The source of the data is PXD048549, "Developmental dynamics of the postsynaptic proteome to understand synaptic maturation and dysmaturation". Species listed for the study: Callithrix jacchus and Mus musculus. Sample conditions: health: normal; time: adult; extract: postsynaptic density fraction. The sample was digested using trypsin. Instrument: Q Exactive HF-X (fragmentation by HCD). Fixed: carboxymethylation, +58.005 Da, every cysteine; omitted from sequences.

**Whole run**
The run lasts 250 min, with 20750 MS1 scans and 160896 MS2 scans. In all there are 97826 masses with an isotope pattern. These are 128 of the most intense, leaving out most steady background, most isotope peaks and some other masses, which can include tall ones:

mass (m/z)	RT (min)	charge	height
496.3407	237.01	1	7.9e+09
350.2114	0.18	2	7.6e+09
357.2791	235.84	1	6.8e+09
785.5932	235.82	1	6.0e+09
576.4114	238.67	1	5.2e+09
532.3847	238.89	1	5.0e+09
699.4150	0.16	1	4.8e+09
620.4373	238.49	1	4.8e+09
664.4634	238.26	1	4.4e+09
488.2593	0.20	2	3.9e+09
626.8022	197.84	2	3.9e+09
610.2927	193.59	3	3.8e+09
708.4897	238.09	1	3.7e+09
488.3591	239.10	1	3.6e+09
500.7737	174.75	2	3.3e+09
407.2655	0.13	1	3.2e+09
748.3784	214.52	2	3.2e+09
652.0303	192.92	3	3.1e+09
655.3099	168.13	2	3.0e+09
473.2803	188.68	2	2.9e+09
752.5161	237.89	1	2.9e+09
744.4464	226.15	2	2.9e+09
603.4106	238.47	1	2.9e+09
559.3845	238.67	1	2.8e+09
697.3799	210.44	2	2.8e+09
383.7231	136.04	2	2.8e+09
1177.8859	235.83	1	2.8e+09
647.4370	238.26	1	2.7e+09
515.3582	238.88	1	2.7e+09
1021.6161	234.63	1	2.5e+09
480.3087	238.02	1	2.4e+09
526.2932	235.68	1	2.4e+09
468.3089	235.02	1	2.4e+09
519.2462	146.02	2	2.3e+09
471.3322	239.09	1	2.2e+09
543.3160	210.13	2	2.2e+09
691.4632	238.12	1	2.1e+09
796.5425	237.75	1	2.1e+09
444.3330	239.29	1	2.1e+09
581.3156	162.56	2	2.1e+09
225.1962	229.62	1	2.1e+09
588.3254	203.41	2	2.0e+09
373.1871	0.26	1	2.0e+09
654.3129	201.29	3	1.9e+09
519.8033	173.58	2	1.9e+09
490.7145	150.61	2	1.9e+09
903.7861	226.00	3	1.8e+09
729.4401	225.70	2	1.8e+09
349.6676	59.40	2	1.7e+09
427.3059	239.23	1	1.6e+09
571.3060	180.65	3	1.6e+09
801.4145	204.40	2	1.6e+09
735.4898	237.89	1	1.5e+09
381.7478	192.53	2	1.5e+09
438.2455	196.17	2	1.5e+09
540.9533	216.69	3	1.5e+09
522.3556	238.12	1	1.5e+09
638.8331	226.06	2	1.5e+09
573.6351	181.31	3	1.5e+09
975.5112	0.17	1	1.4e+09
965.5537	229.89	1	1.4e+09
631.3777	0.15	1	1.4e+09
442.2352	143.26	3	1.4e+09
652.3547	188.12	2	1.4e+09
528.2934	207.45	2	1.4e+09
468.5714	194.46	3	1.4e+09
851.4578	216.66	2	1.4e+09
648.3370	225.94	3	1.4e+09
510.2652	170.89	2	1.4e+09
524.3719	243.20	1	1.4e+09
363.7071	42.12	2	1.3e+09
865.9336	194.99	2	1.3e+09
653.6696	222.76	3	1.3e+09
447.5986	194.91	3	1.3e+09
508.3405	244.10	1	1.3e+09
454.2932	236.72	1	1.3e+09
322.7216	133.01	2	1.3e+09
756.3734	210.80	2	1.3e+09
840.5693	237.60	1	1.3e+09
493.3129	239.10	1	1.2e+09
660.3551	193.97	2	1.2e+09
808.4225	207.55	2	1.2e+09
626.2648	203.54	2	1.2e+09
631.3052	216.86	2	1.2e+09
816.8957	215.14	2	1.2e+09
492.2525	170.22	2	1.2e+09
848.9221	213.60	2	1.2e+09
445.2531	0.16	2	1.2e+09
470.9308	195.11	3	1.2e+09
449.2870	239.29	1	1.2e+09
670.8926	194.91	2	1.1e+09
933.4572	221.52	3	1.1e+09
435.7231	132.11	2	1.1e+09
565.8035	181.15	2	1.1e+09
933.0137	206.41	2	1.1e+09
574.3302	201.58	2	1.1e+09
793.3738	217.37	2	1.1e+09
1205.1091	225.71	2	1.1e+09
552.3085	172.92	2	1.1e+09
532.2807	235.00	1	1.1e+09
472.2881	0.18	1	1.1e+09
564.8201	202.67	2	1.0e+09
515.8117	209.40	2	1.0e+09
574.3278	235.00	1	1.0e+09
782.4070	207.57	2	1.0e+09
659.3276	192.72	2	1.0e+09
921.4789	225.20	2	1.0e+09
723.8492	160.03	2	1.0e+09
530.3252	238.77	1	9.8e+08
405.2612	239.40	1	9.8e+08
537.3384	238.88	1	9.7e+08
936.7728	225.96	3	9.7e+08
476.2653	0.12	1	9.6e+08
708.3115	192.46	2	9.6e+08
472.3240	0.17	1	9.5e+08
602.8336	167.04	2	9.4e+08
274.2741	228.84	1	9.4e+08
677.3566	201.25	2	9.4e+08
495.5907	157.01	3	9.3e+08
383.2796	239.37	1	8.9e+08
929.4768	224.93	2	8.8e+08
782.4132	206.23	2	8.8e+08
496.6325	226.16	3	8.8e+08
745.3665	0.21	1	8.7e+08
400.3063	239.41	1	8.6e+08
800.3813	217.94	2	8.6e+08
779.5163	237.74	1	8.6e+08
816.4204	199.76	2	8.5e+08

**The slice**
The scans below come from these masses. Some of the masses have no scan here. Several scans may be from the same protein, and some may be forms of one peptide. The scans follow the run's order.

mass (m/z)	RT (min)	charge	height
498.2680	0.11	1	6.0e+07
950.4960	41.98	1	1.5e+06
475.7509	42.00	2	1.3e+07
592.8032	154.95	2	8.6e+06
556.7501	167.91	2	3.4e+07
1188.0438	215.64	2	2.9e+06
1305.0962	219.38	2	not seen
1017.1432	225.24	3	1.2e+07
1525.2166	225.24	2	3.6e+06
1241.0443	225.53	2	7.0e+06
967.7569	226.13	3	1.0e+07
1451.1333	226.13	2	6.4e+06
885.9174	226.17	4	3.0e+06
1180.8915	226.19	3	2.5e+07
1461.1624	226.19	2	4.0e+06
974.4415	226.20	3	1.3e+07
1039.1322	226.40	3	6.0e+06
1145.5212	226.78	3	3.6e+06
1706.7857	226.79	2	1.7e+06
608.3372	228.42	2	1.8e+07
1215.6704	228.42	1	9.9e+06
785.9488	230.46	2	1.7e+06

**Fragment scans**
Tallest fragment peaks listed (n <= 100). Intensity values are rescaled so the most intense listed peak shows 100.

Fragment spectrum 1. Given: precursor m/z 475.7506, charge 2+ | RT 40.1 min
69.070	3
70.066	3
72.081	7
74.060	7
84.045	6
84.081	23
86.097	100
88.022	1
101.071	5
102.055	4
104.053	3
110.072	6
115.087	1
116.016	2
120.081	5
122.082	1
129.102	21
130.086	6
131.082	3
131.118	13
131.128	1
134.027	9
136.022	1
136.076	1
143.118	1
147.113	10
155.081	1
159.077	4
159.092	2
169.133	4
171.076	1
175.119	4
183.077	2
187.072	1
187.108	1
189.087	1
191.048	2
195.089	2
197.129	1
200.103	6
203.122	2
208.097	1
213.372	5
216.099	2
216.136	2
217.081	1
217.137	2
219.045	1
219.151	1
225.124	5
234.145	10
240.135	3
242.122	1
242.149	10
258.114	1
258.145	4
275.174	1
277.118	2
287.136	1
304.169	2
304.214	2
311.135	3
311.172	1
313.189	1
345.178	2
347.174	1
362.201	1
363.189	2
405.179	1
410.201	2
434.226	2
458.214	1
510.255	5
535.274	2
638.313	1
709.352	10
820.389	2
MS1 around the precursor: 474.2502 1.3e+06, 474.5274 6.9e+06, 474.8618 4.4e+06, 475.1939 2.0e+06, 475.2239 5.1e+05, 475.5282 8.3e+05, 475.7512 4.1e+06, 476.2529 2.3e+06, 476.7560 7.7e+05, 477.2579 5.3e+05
Matches:
1. IQAQFESK, probability 99%
Protein: Guanine nucleotide-binding protein G(o) subunit alpha (GNAO1, A0A2R8P4V7)
Fragment matches: 86.097 Imm-L/I; 84.081 Imm-K-NH3; 129.102 y1-H2O; 147.113 y1; 709.352 y6; 242.149 b2; 234.145 y2; 200.103 QA internal; 84.045 Imm-E-H2O; 130.086 y1-NH3; 101.071 Imm-Q; 225.124 b2-NH3; 510.255 y4; 120.081 Imm-F; 102.055 Imm-E; 345.178 y3-H2O; 363.189 y3; 820.389 y7-NH3; 216.136 y2-H2O; 410.201 y7-H2O++; 277.118 FE internal; 347.174 AQF internal; 189.087 ES-CO internal; 217.081 ES internal; 405.179 QFE internal; 638.313 y5; 313.189 b3

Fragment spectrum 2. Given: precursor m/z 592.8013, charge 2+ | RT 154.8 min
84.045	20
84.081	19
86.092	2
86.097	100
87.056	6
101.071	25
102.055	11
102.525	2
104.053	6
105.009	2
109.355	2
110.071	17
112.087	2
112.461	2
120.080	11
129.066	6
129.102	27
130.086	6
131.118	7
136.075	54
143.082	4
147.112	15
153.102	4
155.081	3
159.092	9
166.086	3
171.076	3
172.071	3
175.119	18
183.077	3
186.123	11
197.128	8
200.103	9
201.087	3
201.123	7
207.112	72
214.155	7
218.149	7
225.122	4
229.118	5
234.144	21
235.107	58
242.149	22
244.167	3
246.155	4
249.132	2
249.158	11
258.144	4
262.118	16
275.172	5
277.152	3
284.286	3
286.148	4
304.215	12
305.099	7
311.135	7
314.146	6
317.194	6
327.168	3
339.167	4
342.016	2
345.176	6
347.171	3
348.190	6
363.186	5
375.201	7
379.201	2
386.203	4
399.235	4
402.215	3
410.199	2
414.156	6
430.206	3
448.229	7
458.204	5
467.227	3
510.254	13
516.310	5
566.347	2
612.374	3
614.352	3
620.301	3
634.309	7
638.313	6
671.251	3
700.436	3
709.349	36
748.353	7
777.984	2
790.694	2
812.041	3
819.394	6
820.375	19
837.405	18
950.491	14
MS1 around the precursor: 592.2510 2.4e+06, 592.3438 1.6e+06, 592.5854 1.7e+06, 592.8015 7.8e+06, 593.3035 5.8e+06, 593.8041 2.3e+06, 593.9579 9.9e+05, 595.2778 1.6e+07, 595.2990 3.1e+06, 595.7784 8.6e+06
Compared with scan 1, the neutral mass is about 234.10 Da heavier. Shared peaks include that scan's y1, y2, y3, y4, y5 and y6.
Matches:
1. AYIQAQFESK, probability 99%
Protein: Guanine nucleotide-binding protein G(o) subunit alpha (GNAO1, A0A2R8P4V7)
Fragment matches: 86.097 Imm-L/I; 207.112 a2; 235.107 b2; 136.075 Imm-Y; 709.349 y6; 129.102 y1-H2O; 101.071 Imm-Q; 242.149 IQ internal; 234.144 y2; 84.045 Imm-E-H2O; 84.081 Imm-K-NH3; 820.375 y7-NH3; 837.405 y7; 147.112 y1; 950.491 y8; 510.254 y4; 249.158 YI-CO internal; 102.055 Imm-E; 120.080 Imm-F; 200.103 QA internal; 214.155 IQ-CO internal; 638.313 y5; 819.394 y7-H2O; 130.086 y1-NH3; 345.176 y3-H2O; 348.190 b3; 363.186 y3; 620.301 y5-H2O; 347.171 AQF internal; 277.152 YI internal; 410.199 y7-H2O++

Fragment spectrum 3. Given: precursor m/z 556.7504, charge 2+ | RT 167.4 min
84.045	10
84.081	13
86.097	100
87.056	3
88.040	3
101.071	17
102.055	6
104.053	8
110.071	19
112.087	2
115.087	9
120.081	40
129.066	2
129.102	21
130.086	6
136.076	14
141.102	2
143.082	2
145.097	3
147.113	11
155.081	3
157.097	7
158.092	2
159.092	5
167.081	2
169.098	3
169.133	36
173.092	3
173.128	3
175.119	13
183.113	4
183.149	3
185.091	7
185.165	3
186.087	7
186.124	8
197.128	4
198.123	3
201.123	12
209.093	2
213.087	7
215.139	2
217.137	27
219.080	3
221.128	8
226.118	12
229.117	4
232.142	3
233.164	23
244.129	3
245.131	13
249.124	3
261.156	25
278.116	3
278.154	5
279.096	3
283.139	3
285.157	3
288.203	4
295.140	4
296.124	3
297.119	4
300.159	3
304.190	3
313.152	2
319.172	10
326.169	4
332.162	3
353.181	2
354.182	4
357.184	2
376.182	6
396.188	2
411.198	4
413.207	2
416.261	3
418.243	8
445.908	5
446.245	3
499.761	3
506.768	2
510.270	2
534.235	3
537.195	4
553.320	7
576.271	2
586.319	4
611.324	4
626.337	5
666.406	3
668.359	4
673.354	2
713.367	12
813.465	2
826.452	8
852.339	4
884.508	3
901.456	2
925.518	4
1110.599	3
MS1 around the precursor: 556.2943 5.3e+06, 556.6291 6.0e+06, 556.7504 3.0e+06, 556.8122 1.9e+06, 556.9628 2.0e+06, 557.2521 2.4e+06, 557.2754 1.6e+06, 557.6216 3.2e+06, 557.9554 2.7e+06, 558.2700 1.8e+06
Matches:
1. LFDSICNN[Deamidated]K, probability 20%
2. LFDSICN[Deamidated]NK, probability 20%
The fragments leave the site open.
Protein: Guanine nucleotide-binding protein G(o) subunit alpha (GNAO1, A0A2R8P4V7) (or a close relative), if the peptide is right
Fragment matches (first sequence): 86.097 Imm-L/I; 120.081 Imm-F; 261.156 b2; 233.164 a2; 129.102 y1-H2O; 84.081 Imm-K-NH3; 147.113 y1; 376.182 b3; 130.086 y1-NH3; 852.339 y7; 537.195 y4; 244.129 y2-H2O; 88.040 Imm-D; 87.056 Imm-N

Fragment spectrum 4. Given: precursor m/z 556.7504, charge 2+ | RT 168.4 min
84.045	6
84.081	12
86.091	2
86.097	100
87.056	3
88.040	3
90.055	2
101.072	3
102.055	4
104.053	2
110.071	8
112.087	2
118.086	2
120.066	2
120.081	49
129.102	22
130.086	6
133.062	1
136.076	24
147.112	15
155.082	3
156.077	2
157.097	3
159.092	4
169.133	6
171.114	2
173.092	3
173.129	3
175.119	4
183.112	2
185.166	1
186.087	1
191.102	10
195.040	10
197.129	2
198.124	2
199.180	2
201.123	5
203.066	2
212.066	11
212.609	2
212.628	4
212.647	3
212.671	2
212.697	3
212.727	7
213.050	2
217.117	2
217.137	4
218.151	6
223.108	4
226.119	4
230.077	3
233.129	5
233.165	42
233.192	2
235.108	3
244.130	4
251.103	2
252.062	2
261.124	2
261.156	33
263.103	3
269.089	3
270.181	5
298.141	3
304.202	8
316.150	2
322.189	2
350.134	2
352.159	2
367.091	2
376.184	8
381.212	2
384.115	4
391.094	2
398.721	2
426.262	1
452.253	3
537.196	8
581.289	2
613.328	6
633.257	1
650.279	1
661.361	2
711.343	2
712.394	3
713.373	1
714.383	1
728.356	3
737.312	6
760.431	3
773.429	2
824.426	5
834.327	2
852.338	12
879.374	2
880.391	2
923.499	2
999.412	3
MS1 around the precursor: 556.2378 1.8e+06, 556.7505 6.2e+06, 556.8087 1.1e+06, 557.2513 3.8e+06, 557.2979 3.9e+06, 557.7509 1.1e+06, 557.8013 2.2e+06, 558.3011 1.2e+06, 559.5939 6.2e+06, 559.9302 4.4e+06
Matches:
1. LFDSICNN[Deamidated]K, probability 55%
2. LFDSICN[Deamidated]NK, probability 45%
The fragments leave the site open.
Protein: Guanine nucleotide-binding protein G(o) subunit alpha (GNAO1, A0A2R8P4V7) (or a close relative)
Fragment matches (first sequence): 86.097 Imm-L/I; 120.081 Imm-F; 233.165 a2; 261.156 b2; 129.102 y1-H2O; 147.112 y1; 84.081 Imm-K-NH3; 852.338 y7; 537.196 y4; 376.184 b3; 737.312 b6; 130.086 y1-NH3; 201.123 SI internal; 244.130 y2-H2O; 263.103 FD internal; 87.056 Imm-N; 173.129 SI-CO internal; 235.108 FD-CO internal; 298.141 DSI-H2O internal; 230.077 NN[Deamidated] internal; 88.040 Imm-D; 999.412 y8; 183.112 SI-H2O internal; 316.150 DSI internal; 203.066 DS internal; 350.134 FDS internal; 834.327 b7-NH3; 633.257 y5-NH3; 650.279 y5

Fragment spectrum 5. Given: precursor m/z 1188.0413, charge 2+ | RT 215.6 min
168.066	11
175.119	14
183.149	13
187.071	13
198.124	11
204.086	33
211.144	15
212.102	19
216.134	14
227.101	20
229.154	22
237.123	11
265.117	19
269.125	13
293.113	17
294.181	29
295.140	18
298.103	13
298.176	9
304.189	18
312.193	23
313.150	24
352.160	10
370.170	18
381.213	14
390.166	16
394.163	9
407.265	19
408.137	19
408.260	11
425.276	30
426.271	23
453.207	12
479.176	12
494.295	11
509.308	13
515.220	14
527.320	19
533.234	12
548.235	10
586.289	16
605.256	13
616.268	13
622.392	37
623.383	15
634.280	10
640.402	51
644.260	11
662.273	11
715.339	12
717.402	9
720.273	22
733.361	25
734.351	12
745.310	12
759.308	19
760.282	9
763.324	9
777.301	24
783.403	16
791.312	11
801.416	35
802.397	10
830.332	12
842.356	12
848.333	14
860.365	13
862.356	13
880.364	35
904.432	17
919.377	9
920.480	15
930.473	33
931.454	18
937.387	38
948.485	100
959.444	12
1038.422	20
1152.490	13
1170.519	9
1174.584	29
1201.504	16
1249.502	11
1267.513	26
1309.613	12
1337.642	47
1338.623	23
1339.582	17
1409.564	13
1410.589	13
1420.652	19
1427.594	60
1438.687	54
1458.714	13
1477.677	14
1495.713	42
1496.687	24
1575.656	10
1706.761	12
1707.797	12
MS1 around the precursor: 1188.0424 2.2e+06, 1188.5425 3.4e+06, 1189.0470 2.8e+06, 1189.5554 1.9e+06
Matches:
1. KSPLTICFPEYTGPNTYEDAA, probability 99%
Protein: Guanine nucleotide-binding protein G(o) subunit alpha (GNAO1, A0A2R8P4V7)
Fragment matches: 948.485 b8; 1427.594 y13; 1438.687 b12; 640.402 b6; 1337.642 b11; 1495.713 b13; 937.387 y9; 622.392 b6-H2O; 801.416 b7; 880.364 y8; 930.473 b8-H2O; 425.276 PLTI internal; 294.181 PLT-H2O internal; 1174.584 b10; 733.361 PLTICF internal; 313.150 PNT internal; 312.193 PLT internal; 426.271 b4; 227.101 PE internal; 408.137 YED internal; 527.320 b5; 212.102 PN internal; 265.117 YT internal; 370.170 TGPN internal; 931.454 b8-NH3; 295.140 PNT-H2O internal; 293.113 EY internal; 904.432 b16++; 783.403 b7-H2O; 586.289 PLTIC internal; 1201.504 y11; 390.166 PEY internal; 623.383 b6-NH3; 211.144 PL internal; 216.134 b2; 862.356 y8-H2O; 183.149 PL-CO internal; 187.071 DA internal; 509.308 b5-H2O; 605.256 PNTYE internal; 269.125 GPN internal; 479.176 YEDA internal; 237.123 YT-CO internal; 408.260 b4-H2O; 198.124 b2-H2O; 548.235 PEYTG internal; 394.163 EYT internal; 298.176 SPL internal; 919.377 y9-H2O

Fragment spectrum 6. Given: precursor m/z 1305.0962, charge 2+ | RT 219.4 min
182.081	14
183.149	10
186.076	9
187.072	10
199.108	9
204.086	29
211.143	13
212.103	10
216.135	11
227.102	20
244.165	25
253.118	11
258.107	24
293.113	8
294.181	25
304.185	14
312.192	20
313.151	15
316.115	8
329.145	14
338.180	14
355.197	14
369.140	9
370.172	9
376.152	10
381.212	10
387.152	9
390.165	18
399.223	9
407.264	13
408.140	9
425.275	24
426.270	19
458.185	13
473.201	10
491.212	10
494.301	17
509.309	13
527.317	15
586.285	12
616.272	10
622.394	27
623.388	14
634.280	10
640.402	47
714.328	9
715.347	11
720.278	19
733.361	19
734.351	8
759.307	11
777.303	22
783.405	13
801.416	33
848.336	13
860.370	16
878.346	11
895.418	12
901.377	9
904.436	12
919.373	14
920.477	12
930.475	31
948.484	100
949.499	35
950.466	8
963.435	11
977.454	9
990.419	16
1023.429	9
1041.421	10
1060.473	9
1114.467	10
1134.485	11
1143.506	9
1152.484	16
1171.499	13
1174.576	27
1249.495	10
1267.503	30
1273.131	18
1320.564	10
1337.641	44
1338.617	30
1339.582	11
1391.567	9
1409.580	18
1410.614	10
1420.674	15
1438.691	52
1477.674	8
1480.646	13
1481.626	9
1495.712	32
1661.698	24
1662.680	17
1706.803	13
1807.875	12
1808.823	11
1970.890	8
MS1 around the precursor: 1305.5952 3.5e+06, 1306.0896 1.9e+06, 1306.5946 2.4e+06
Relative to scan 5, the neutral mass is about 234.11 Da heavier. Shared peaks include that scan's b6, b7, b8, b10, b11, b12, b13 and b16++. Shifted by that mass: scan 5's y8 to 1114.467 (y10 here), y9 to 1171.499 (y11 here), y13 to 1661.698 (y15 here).
Matches:
1. KSPLTICFPEYTGPNTYEDAAAY, probability 99%
Protein: Guanine nucleotide-binding protein G(o) subunit alpha (GNAO1, A0A2R8P4V7)
Fragment matches: 948.484 b8; 1438.691 b12; 640.402 b6; 1337.641 b11; 801.416 b7; 1495.712 b13; 930.475 b8-H2O; 622.394 b6-H2O; 1174.576 b10; 294.181 PLT-H2O internal; 1661.698 y15; 425.275 PLTI internal; 258.107 DAA internal; 312.192 PLT internal; 227.102 PE internal; 733.361 PLTICF internal; 426.270 b4; 720.278 PNTYED internal; 390.165 PEY internal; 313.151 PNT internal; 1420.674 b12-H2O; 527.317 b5; 329.145 DAAA internal; 182.081 y1; 1706.803 b15; 509.309 b5-H2O; 783.405 b7-H2O; 211.143 PL internal; 1171.499 y11; 895.418 b16-H2O++; 904.436 b16++; 1807.875 b16; 216.135 b2; 253.118 y2; 183.149 PL-CO internal; 376.152 TIC internal; 212.103 PN internal; 491.212 PEYT internal; 187.072 DA internal; 1114.467 y10; 199.108 b2-NH3; 1143.506 b20++; 387.152 EDAA internal; 408.140 YED internal; 370.172 TGPN internal; 399.223 SPLT internal; 977.454 b17-NH3++; 293.113 EY internal; 316.115 EDA internal

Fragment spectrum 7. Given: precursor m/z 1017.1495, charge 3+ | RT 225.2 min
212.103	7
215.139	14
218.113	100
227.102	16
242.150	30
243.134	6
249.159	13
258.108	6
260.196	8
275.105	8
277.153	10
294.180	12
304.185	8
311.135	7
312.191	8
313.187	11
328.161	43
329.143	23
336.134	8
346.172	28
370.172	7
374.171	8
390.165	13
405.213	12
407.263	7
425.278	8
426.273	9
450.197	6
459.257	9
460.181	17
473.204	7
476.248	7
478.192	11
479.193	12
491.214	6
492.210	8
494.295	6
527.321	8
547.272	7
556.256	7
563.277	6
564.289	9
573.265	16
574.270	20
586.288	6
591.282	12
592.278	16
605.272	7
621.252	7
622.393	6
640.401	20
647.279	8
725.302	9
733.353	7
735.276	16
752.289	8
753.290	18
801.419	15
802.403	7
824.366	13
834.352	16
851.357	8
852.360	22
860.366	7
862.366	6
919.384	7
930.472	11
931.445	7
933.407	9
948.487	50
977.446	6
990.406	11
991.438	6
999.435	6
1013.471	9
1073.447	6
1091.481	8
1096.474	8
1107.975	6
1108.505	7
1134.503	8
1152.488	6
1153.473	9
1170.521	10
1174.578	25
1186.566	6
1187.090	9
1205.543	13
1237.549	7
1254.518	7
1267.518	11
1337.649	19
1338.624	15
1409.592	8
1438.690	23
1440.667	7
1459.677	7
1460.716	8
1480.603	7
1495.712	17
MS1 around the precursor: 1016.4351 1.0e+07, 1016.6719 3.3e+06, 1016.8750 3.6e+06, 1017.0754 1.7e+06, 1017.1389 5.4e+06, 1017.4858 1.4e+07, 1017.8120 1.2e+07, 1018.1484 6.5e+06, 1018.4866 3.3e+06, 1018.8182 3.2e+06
Against scan 6, the neutral mass is about 440.25 Da heavier. Shared peaks include scan 6's b5, b6, b7, b8, b10, b11, b12 and b13.
Matches:
1. KSPLTICFPEYTGPNTYEDAAAYIQAQ, probability 99%
Protein: Guanine nucleotide-binding protein G(o) subunit alpha (GNAO1, A0A2R8P4V7)
Fragment matches: 218.113 y2; 948.487 b8; 328.161 y3-H2O; 346.172 y3; 1174.578 b10; 329.143 y3-NH3; 1438.690 b12; 640.401 b6; 1337.649 b11; 1495.712 b13; 801.419 b7; 1205.543 b22-H2O++; 390.165 PEY internal; 405.213 YIQ internal; 930.472 b8-H2O; 313.187 b3; 1170.521 b21-NH3++; 426.273 b4; 459.257 y4; 527.321 b5; 312.191 b6-NH3++; 425.278 PLTI internal; 1134.503 b20-H2O++; 374.171 FPE internal; 476.248 AYIQ internal; 370.172 TGPN internal; 977.446 b17-NH3++; 622.393 b6-H2O; 491.214 PEYT internal; 586.288 PLTIC internal; 258.108 DAA internal

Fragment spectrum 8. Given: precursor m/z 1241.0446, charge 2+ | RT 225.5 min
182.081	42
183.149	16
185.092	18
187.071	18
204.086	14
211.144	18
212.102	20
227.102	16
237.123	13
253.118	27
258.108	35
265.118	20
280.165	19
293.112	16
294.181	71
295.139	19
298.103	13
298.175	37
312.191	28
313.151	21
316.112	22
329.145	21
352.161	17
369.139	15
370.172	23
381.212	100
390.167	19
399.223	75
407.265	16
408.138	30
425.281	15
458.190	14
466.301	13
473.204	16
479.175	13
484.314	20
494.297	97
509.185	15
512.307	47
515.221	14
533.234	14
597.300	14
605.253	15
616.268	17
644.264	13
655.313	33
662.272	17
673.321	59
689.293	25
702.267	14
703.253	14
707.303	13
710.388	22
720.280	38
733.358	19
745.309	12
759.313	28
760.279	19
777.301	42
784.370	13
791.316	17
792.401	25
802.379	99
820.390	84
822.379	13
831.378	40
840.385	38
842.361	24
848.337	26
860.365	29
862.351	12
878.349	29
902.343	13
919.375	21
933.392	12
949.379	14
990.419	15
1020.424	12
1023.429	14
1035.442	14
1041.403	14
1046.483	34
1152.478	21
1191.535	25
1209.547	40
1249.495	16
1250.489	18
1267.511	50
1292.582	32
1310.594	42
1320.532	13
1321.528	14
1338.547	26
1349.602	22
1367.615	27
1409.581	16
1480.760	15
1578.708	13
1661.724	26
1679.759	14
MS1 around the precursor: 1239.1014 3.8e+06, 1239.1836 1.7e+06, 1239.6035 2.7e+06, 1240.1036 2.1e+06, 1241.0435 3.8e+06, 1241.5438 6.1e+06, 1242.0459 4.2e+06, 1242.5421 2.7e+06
Against scan 6, this peptide measures about 128.10 Da lighter. The peaks in common include that scan's y1 and y2. Shifted by that mass: scan 6's b4 to 298.175 (b3 here), b5 to 399.223 (b4 here), b6 to 512.307 (b5 here), b7 to 673.321 (b6 here), b8 to 820.390 (b7 here).
Matches:
1. SPLTICFPEYTGPNTYEDAAAY, probability 99%
Protein: Guanine nucleotide-binding protein G(o) subunit alpha (GNAO1, A0A2R8P4V7)
Fragment matches: 381.212 b4-H2O; 802.379 b7-H2O; 494.297 b5-H2O; 820.390 b7; 399.223 b4; 294.181 PLT-H2O internal; 673.321 b6; 512.307 b5; 182.081 y1; 1310.594 b11; 1209.547 b10; 720.280 PNTYED internal; 298.175 b3; 258.108 DAA internal; 1046.483 b9; 655.313 b6-H2O; 1292.582 b11-H2O; 408.138 YED internal; 312.191 PLT internal; 253.118 y2; 1367.615 b12; 1191.535 b10-H2O; 370.172 TGPN internal; 316.112 EDA internal; 1349.602 b12-H2O; 313.151 PNT internal; 329.145 DAAA internal; 484.314 a5; 295.139 PNT-H2O internal; 733.358 PLTICF internal; 280.165 b3-H2O; 390.167 PEY internal; 185.092 b2; 509.185 TYED internal; 605.253 PNTYE internal; 1679.759 b15; 479.175 YEDA internal; 1578.708 b14; 298.103 EDA-H2O internal

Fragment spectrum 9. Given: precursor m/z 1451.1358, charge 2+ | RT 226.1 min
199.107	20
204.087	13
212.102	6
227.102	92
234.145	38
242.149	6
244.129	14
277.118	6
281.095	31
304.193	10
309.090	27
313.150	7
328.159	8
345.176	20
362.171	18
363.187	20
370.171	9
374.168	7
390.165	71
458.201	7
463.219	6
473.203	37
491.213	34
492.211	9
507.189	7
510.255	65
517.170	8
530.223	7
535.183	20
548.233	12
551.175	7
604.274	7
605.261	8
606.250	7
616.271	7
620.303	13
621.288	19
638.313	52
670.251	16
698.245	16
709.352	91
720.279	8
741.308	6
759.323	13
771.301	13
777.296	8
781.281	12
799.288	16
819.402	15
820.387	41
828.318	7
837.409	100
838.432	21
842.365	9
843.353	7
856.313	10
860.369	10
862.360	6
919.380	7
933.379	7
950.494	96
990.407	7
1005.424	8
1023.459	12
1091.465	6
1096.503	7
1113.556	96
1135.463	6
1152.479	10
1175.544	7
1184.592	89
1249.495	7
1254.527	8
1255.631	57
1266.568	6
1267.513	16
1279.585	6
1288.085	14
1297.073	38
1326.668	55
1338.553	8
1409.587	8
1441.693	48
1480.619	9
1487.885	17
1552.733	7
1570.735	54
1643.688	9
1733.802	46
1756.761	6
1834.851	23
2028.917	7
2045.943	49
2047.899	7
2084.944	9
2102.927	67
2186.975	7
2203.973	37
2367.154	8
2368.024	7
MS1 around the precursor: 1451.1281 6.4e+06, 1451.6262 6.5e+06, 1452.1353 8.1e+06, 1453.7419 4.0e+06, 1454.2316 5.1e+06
Compared with scan 2, this peptide measures about 1716.67 Da heavier. Recurring here: that scan's y2, y3, y4, y5, y6, y7 and y8.
Matches:
1. CFPEYTGPNTYEDAAAYIQAQFESK, probability 99%
Protein: Guanine nucleotide-binding protein G(o) subunit alpha (GNAO1, A0A2R8P4V7)
Fragment matches: 837.409 y7; 950.494 y8; 1113.556 y9; 227.102 PE internal; 709.352 y6; 1184.592 y10; 390.165 PEY internal; 510.255 y4; 1255.631 y11; 1326.668 y12; 1570.735 y14; 638.313 y5; 2045.943 y18; 1441.693 y13; 1733.802 y15; 820.387 y7-NH3; 234.145 y2; 491.213 PEYT internal; 281.095 a2; 309.090 b2; 1834.851 y16; 345.176 y3-H2O; 199.107 PE-CO internal; 363.187 y3; 535.183 b4; 621.288 y5-NH3; 799.288 b6; 698.245 b5; 670.251 a5; 819.402 y7-H2O; 1288.085 y23-H2O++; 620.303 y5-H2O; 771.301 a6; 781.281 b6-H2O; 548.233 PEYTG internal; 856.313 b7; 492.211 QFES internal; 2084.944 y19-H2O; 370.171 TGPN internal; 720.279 PNTYED internal; 328.159 QAQ internal; 517.170 b4-H2O; 828.318 a7; 1552.733 y14-H2O; 507.189 a4; 313.150 PNT internal; 2028.917 y18-NH3; 2186.975 y20-NH3; 374.168 FPE internal; 277.118 FE internal; 242.149 IQ internal; 212.102 PN internal

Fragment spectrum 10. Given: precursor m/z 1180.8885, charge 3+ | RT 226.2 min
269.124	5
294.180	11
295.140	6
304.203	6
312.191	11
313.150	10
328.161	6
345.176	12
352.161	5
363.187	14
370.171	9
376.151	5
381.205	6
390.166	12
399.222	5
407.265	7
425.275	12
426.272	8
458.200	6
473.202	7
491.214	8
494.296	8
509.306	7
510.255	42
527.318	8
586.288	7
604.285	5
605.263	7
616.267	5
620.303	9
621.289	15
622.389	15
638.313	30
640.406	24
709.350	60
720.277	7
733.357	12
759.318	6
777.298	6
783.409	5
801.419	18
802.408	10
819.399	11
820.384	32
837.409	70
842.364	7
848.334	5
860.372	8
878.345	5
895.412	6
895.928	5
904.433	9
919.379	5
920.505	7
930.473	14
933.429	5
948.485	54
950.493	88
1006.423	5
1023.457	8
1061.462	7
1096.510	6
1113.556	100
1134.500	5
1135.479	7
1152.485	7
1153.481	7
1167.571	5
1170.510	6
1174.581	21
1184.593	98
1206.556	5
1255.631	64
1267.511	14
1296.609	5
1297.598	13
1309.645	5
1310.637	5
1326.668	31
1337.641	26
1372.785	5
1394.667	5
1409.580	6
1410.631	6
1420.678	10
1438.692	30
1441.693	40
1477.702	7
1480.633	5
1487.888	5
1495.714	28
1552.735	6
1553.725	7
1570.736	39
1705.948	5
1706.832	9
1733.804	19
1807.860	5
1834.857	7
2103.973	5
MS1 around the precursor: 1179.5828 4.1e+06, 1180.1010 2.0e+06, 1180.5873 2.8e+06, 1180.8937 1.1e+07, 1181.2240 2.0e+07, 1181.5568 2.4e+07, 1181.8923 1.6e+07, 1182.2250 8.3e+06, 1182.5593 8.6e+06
Relative to scan 7, this peptide measures about 491.22 Da heavier. The peaks in common include that scan's b5, b6, b7, b8, b10, b11, b12 and b13. Shifted by that mass: that scan's y4 to 950.493 (y8 here).
Matches:
1. KSPLTICFPEYTGPNTYEDAAAYIQAQFESK, probability 99%
Protein: Guanine nucleotide-binding protein G(o) subunit alpha (GNAO1, A0A2R8P4V7)
Fragment matches: 1113.556 y9; 1184.593 y10; 950.493 y8; 837.409 y7; 1255.631 y11; 709.350 y6; 948.485 b8; 510.255 y4; 1441.693 y13; 1570.736 y14; 820.384 y7-NH3; 1326.668 y12; 638.313 y5; 1438.692 b12; 1495.714 b13; 1337.641 b11; 640.406 b6; 1174.581 b10; 1733.804 y15; 801.419 b7; 621.289 y5-NH3; 622.389 b6-H2O; 363.187 y3; 930.473 b8-H2O; 345.176 y3-H2O; 425.275 PLTI internal; 390.166 PEY internal; 733.357 PLTICF internal; 312.191 b6-NH3++; 819.399 y7-H2O; 1420.678 b12-H2O; 313.150 PNT internal; 620.303 y5-H2O; 904.433 b16++; 370.171 TGPN internal; 527.318 b5; 426.272 b4; 491.214 PEYT internal; 586.288 PLTIC internal; 1834.857 y16; 1477.702 b13-H2O; 509.306 b5-H2O; 1552.735 y14-H2O; 295.140 PNT-H2O internal; 328.161 QAQ internal; 399.222 SPLT internal; 1167.571 y10-NH3; 783.409 b7-H2O; 1807.860 b16; 269.124 GPN internal; 1310.637 y12-NH3 isotope; 376.151 TIC internal; 1309.645 y12-NH3

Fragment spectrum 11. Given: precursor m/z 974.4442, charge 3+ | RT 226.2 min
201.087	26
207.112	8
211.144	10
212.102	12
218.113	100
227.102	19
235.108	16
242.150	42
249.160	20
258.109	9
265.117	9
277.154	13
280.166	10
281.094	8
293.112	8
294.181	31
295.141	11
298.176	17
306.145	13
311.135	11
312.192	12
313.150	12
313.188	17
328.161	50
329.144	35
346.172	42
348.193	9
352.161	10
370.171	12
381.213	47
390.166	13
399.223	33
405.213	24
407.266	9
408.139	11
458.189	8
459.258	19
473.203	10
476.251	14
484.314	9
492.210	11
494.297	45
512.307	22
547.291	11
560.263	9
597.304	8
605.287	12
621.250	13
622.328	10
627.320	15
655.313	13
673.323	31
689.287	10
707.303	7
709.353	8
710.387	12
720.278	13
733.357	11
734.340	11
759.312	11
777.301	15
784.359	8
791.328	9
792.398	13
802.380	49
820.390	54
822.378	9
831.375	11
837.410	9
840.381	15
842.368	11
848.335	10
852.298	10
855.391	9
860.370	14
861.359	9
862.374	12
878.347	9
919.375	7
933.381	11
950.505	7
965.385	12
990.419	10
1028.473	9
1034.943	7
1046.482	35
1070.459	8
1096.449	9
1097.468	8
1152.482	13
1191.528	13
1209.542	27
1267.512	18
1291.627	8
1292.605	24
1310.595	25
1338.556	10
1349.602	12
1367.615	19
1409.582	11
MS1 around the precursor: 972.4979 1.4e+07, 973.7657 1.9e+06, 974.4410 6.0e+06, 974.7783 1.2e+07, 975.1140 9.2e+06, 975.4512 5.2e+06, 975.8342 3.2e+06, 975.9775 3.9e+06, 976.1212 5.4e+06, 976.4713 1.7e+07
Relative to scan 7, the neutral mass is about 128.12 Da lighter. Shared peaks include that scan's y2, y3 and y4. Shifted by that mass: that scan's b8 to 820.390 (b7 here), b10 to 1046.482 (b9 here), b11 to 1209.542 (b10 here), b12 to 1310.595 (b11 here), b13 to 1367.615 (b12 here).
Matches:
1. SPLTICFPEYTGPNTYEDAAAYIQAQ, probability 99%
Protein: Guanine nucleotide-binding protein G(o) subunit alpha (GNAO1, A0A2R8P4V7)
Fragment matches: 218.113 y2; 820.390 b7; 328.161 y3-H2O; 802.380 b7-H2O; 381.213 b4-H2O; 494.297 b5-H2O; 346.172 y3; 242.150 IQ internal; 1046.482 b9; 329.144 y3-NH3; 399.223 b4; 294.181 PLT-H2O internal; 673.323 b6; 1209.542 b10; 201.087 y2-NH3; 1310.595 b11; 405.213 YIQ internal; 512.307 b5; 249.160 YI-CO internal; 1367.615 b12; 227.102 PE internal; 459.258 y4; 298.176 b3; 313.188 IQA internal; 235.108 AY internal; 476.251 AYIQ internal; 306.145 AAY internal; 1191.528 b10-H2O; 277.154 YI internal; 655.313 b6-H2O; 792.398 a7; 720.278 PNTYED internal; 390.166 PEY internal; 1349.602 b12-H2O; 605.287 y5-NH3; 312.192 PLT internal; 313.150 PNT internal; 370.171 TGPN internal; 212.102 PN internal; 408.139 YED internal; 295.141 PNT-H2O internal; 733.357 PLTICF internal; 280.166 b3-H2O; 211.144 PL internal; 348.193 AYI internal; 258.109 DAA internal; 265.117 YT internal; 484.314 a5; 1028.473 b9-H2O; 207.112 AY-CO internal; 293.112 EY internal

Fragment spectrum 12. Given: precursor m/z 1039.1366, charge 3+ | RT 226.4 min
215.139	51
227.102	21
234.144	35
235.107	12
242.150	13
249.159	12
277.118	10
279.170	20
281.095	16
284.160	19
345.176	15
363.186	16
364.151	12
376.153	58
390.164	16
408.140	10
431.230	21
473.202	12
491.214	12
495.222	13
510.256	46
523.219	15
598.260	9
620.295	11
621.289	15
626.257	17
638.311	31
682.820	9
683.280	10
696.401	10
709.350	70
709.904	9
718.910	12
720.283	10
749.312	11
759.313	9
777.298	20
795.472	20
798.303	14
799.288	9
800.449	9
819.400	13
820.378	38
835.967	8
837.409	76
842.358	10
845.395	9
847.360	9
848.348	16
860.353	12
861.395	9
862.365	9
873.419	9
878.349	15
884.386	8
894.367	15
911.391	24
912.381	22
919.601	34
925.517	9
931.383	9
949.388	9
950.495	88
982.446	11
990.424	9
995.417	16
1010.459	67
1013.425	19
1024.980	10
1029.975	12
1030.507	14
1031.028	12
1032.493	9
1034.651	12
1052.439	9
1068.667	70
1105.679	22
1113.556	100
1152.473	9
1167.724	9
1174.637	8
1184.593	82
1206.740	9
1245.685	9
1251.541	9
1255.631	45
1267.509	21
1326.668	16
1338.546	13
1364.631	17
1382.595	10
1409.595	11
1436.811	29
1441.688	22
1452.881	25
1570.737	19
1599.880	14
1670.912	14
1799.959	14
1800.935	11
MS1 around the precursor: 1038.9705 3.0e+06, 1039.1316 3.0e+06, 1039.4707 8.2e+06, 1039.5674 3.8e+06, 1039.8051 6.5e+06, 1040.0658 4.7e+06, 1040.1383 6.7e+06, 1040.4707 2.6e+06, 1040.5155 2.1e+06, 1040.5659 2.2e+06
Relative to scan 9, this peptide measures about 214.13 Da heavier. Recurring here: scan 9's y7, y8, y9, y10, y11, y12, y13 and y14. Moved by the same mass: that scan's b2 to 523.219 (b4 here), b4 to 749.312 (b6 here), b5 to 912.381 (b7 here), b6 to 1013.425 (b8 here).
Matches:
1. TICFPEYTGPNTYEDAAAYIQAQFESK, probability 99%
Protein: Guanine nucleotide-binding protein G(o) subunit alpha (GNAO1, A0A2R8P4V7)
Fragment matches: 1113.556 y9; 950.495 y8; 1184.593 y10; 837.409 y7; 709.350 y6; 376.153 b3; 215.139 b2; 510.256 y4; 1255.631 y11; 820.378 y7-NH3; 234.144 y2; 638.311 y5; 1441.688 y13; 912.381 b7; 227.102 PE internal; 1570.737 y14; 1013.425 b8; 390.164 PEY internal; 995.417 b8-H2O; 363.186 y3; 1326.668 y12; 345.176 y3-H2O; 523.219 b4; 894.367 b7-H2O; 621.289 y5-NH3; 242.150 IQ internal; 819.400 y7-H2O; 235.107 AY internal; 364.151 FES internal; 491.214 PEYT internal; 749.312 b6; 1382.595 b12; 720.283 PNTYED internal; 408.140 YED internal; 277.118 FE internal; 1052.439 b9-H2O; 884.386 a7

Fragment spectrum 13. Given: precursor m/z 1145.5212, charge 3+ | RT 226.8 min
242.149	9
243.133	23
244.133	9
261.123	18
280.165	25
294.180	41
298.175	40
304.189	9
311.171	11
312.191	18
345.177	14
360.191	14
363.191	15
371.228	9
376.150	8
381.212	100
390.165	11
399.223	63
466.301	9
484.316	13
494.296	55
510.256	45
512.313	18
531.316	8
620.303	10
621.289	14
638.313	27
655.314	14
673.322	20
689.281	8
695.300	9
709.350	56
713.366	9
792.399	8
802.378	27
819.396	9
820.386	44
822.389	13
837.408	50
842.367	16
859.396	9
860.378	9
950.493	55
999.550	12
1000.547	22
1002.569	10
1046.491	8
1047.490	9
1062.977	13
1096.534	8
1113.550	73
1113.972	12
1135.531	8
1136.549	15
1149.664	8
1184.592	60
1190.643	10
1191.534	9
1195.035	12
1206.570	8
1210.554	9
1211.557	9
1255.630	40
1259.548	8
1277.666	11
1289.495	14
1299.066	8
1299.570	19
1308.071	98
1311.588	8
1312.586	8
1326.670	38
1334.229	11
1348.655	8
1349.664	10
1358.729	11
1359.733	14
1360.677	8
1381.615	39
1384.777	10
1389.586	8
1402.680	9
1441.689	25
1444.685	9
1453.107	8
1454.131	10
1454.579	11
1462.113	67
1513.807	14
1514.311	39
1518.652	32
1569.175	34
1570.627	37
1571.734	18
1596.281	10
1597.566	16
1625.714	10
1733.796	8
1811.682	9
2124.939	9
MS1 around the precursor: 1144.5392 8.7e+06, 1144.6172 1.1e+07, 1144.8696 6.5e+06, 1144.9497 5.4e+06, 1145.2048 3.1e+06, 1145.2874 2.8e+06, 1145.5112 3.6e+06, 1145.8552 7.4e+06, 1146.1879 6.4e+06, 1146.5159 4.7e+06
Matches: unassigned

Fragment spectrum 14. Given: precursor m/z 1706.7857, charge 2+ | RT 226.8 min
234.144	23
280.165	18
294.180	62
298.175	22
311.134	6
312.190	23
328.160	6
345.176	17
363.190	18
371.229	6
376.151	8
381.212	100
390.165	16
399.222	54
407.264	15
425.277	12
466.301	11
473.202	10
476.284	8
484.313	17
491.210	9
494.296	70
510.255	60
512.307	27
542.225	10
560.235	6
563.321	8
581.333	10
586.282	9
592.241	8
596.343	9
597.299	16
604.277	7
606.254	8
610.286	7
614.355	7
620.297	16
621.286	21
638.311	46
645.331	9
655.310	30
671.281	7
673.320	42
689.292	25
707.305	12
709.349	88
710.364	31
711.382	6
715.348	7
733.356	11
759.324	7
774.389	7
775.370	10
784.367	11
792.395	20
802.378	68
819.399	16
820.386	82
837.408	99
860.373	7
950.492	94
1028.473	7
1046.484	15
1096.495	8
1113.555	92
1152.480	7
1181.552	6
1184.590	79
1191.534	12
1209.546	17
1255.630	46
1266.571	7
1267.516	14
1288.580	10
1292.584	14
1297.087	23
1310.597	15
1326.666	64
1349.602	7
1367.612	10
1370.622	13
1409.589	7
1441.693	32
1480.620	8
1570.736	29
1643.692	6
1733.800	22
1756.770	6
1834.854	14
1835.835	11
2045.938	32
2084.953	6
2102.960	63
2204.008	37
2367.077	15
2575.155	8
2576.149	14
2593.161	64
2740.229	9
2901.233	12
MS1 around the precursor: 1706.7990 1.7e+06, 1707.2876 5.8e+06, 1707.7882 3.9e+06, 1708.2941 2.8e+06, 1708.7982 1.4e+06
Relative to scan 10, this peptide measures about 128.09 Da lighter. Recurring here: scan 10's y9, y10, y11, y12, y13, y14, y15 and y16. Shifted by that mass: scan 10's b5 to 399.222 (b4 here), b6 to 512.307 (b5 here), b7 to 673.320 (b6 here), b8 to 820.386 (b7 here), b10 to 1046.484 (b9 here).
Matches:
1. SPLTICFPEYTGPNTYEDAAAYIQAQFESK, probability 99%
Protein: Guanine nucleotide-binding protein G(o) subunit alpha (GNAO1, A0A2R8P4V7)
Fragment matches: 381.212 b4-H2O; 837.408 y7; 950.492 y8; 1113.555 y9; 709.349 y6; 820.386 b7; 1184.590 y10; 494.296 b5-H2O; 802.378 b7-H2O; 2593.161 y23; 1326.666 y12; 2102.960 y19; 294.180 PLT-H2O internal; 510.255 y4; 399.222 b4; 638.311 y5; 1255.630 y11; 673.320 b6; 2204.008 y20; 2045.938 y18; 1441.693 y13; 655.310 b6-H2O; 1570.736 y14; 512.307 b5; 312.190 PLT internal; 234.144 y2; 1297.087 y23++; 1733.800 y15; 298.175 b3; 621.286 y5-NH3; 792.395 a7; 280.165 b3-H2O; 363.190 y3; 484.313 a5; 345.176 y3-H2O; 1209.546 b10; 819.399 y7-H2O; 620.297 y5-H2O; 390.165 PEY internal; 1046.484 b9; 2367.077 y21; 1310.597 b11; 1292.584 b11-H2O; 1834.854 y16; 2576.149 b23; 1370.622 y24++; 1191.534 b10-H2O; 425.277 PLTI internal; 2901.233 y25; 733.356 PLTICF internal; 1288.580 y23-NH3++; 1367.612 b12; 491.210 PEYT internal; 645.331 a6; 2740.229 y24; 376.151 TIC internal; 2575.155 y23-H2O; 1028.473 b9-H2O; 1349.602 b12-H2O; 371.229 a4; 2084.953 y19-H2O; 328.160 QAQ internal; 1181.552 a10

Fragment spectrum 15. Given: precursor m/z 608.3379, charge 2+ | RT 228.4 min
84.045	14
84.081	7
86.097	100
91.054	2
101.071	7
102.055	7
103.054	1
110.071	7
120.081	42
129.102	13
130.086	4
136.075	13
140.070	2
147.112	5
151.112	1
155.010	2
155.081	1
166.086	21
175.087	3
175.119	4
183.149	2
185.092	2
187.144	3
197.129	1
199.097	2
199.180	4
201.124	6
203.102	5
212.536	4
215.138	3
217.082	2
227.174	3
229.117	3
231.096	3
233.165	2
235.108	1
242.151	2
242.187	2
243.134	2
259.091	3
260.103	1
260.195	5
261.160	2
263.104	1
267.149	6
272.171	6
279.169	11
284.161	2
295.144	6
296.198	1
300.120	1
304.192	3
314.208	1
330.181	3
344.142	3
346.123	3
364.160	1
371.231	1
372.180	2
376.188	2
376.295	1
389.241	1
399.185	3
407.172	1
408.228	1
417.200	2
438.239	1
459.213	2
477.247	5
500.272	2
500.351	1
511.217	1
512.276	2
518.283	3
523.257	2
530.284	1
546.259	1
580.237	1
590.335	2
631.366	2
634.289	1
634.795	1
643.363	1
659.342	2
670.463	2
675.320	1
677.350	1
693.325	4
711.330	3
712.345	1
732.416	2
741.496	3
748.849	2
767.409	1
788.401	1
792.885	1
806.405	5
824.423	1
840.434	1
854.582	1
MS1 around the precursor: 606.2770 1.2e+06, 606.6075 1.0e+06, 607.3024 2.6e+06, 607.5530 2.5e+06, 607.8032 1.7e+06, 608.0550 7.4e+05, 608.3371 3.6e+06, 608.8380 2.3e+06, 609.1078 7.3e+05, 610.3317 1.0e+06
Matches:
1. FFIDTSIILF, probability 99%
Protein: Guanine nucleotide-binding protein G(o) subunit alpha (GNAO1, A0A2R8P4V7)
Fragment matches: 86.097 Imm-L/I; 120.081 Imm-F; 166.086 y1; 279.169 y2; 267.149 a2; 201.124 SI internal; 295.144 b2; 806.405 b7-H2O; 693.325 b6-H2O; 199.180 II-CO internal; 227.174 II internal; 229.117 ID internal; 711.330 b6; 376.188 FID internal; 523.257 b4; 261.160 y2-H2O; 417.200 IDTS internal; 217.082 DT internal; 408.228 b3; 824.423 b7; 314.208 SII internal; 296.198 SII-H2O internal

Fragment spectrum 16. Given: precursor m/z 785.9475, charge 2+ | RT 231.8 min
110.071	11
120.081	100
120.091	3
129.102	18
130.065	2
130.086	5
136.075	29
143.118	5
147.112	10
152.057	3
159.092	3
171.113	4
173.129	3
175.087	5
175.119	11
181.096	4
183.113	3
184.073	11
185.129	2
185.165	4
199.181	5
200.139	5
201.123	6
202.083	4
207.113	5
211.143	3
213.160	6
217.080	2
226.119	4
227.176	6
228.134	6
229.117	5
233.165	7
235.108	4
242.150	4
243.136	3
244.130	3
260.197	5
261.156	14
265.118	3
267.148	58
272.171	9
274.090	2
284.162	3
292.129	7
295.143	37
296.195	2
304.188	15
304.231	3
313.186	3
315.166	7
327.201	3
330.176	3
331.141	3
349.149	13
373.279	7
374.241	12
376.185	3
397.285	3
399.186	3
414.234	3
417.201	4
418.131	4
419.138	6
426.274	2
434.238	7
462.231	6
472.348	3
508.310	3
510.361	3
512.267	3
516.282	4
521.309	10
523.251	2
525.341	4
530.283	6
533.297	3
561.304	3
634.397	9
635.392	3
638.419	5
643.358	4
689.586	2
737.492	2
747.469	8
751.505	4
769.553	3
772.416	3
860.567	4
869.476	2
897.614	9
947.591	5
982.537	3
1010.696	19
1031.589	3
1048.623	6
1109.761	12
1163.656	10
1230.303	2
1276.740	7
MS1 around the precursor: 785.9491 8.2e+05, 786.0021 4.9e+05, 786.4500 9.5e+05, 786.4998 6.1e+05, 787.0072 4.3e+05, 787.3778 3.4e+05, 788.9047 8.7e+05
Against scan 15, the neutral mass is about 355.22 Da heavier. Recurring here: that scan's b2 and b4. Moved by the same mass: scan 15's y1 to 521.309 (y4 here), y2 to 634.397 (y5 here).
Matches:
1. FFIDTSIILFLNK, probability 99%
Protein: Guanine nucleotide-binding protein G(o) subunit alpha (GNAO1, A0A2R8P4V7)
Fragment matches: 120.081 Imm-F; 267.148 a2; 295.143 b2; 129.102 y1-H2O; 261.156 y2; 374.241 y3; 521.309 y4; 147.112 y1; 1163.656 y10; 634.397 y5; 747.469 y6; 1276.740 y11; 227.176 II internal; 1048.623 y9; 201.123 SI internal; 228.134 LN internal; 130.086 y1-NH3; 947.591 y8; 200.139 LN-CO internal; 229.117 ID internal; 199.181 II-CO internal; 860.567 y7; 183.113 SI-H2O internal; 173.129 SI-CO internal; 244.130 y2-NH3; 376.185 FID internal; 217.080 DT internal; 523.251 b4

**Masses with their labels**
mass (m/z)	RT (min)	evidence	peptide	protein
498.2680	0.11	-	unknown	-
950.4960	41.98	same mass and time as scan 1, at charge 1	IQAQFESK	GNAO1
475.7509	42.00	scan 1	IQAQFESK	GNAO1
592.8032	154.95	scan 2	AYIQAQFESK	GNAO1
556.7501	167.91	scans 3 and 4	LFDSICNN[Deamidated]K (site uncertain)	GNAO1 (or a close relative)
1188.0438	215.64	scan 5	KSPLTICFPEYTGPNTYEDAA	GNAO1
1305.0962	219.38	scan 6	KSPLTICFPEYTGPNTYEDAAAY	GNAO1
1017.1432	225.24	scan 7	KSPLTICFPEYTGPNTYEDAAAYIQAQ	GNAO1
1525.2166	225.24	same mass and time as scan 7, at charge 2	KSPLTICFPEYTGPNTYEDAAAYIQAQ	GNAO1
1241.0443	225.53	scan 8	SPLTICFPEYTGPNTYEDAAAY	GNAO1
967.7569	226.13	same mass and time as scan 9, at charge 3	CFPEYTGPNTYEDAAAYIQAQFESK	GNAO1
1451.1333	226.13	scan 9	CFPEYTGPNTYEDAAAYIQAQFESK	GNAO1
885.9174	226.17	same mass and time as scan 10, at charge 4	KSPLTICFPEYTGPNTYEDAAAYIQAQFESK	GNAO1
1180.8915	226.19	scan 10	KSPLTICFPEYTGPNTYEDAAAYIQAQFESK	GNAO1
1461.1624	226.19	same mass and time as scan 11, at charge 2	SPLTICFPEYTGPNTYEDAAAYIQAQ	GNAO1
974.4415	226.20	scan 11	SPLTICFPEYTGPNTYEDAAAYIQAQ	GNAO1
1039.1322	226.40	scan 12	TICFPEYTGPNTYEDAAAYIQAQFESK	GNAO1
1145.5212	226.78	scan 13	unknown	-
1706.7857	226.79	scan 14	SPLTICFPEYTGPNTYEDAAAYIQAQFESK	GNAO1
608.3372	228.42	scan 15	FFIDTSIILF	GNAO1
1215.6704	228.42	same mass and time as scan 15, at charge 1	FFIDTSIILF	GNAO1
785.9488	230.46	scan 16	FFIDTSIILFLNK	GNAO1

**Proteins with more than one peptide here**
- Scans 1, 2, 4, 5, 6, 7, 8, 9, 10, 11, 12, 14, 15 and 16: 14 peptides of Guanine nucleotide-binding protein G(o) subunit alpha (GNAO1, A0A2R8P4V7). These scans cover residues 250-271 and 281-311 of its 354 residues. 1 of the peptides could also come from a close relative. Scan 3 may belong here too.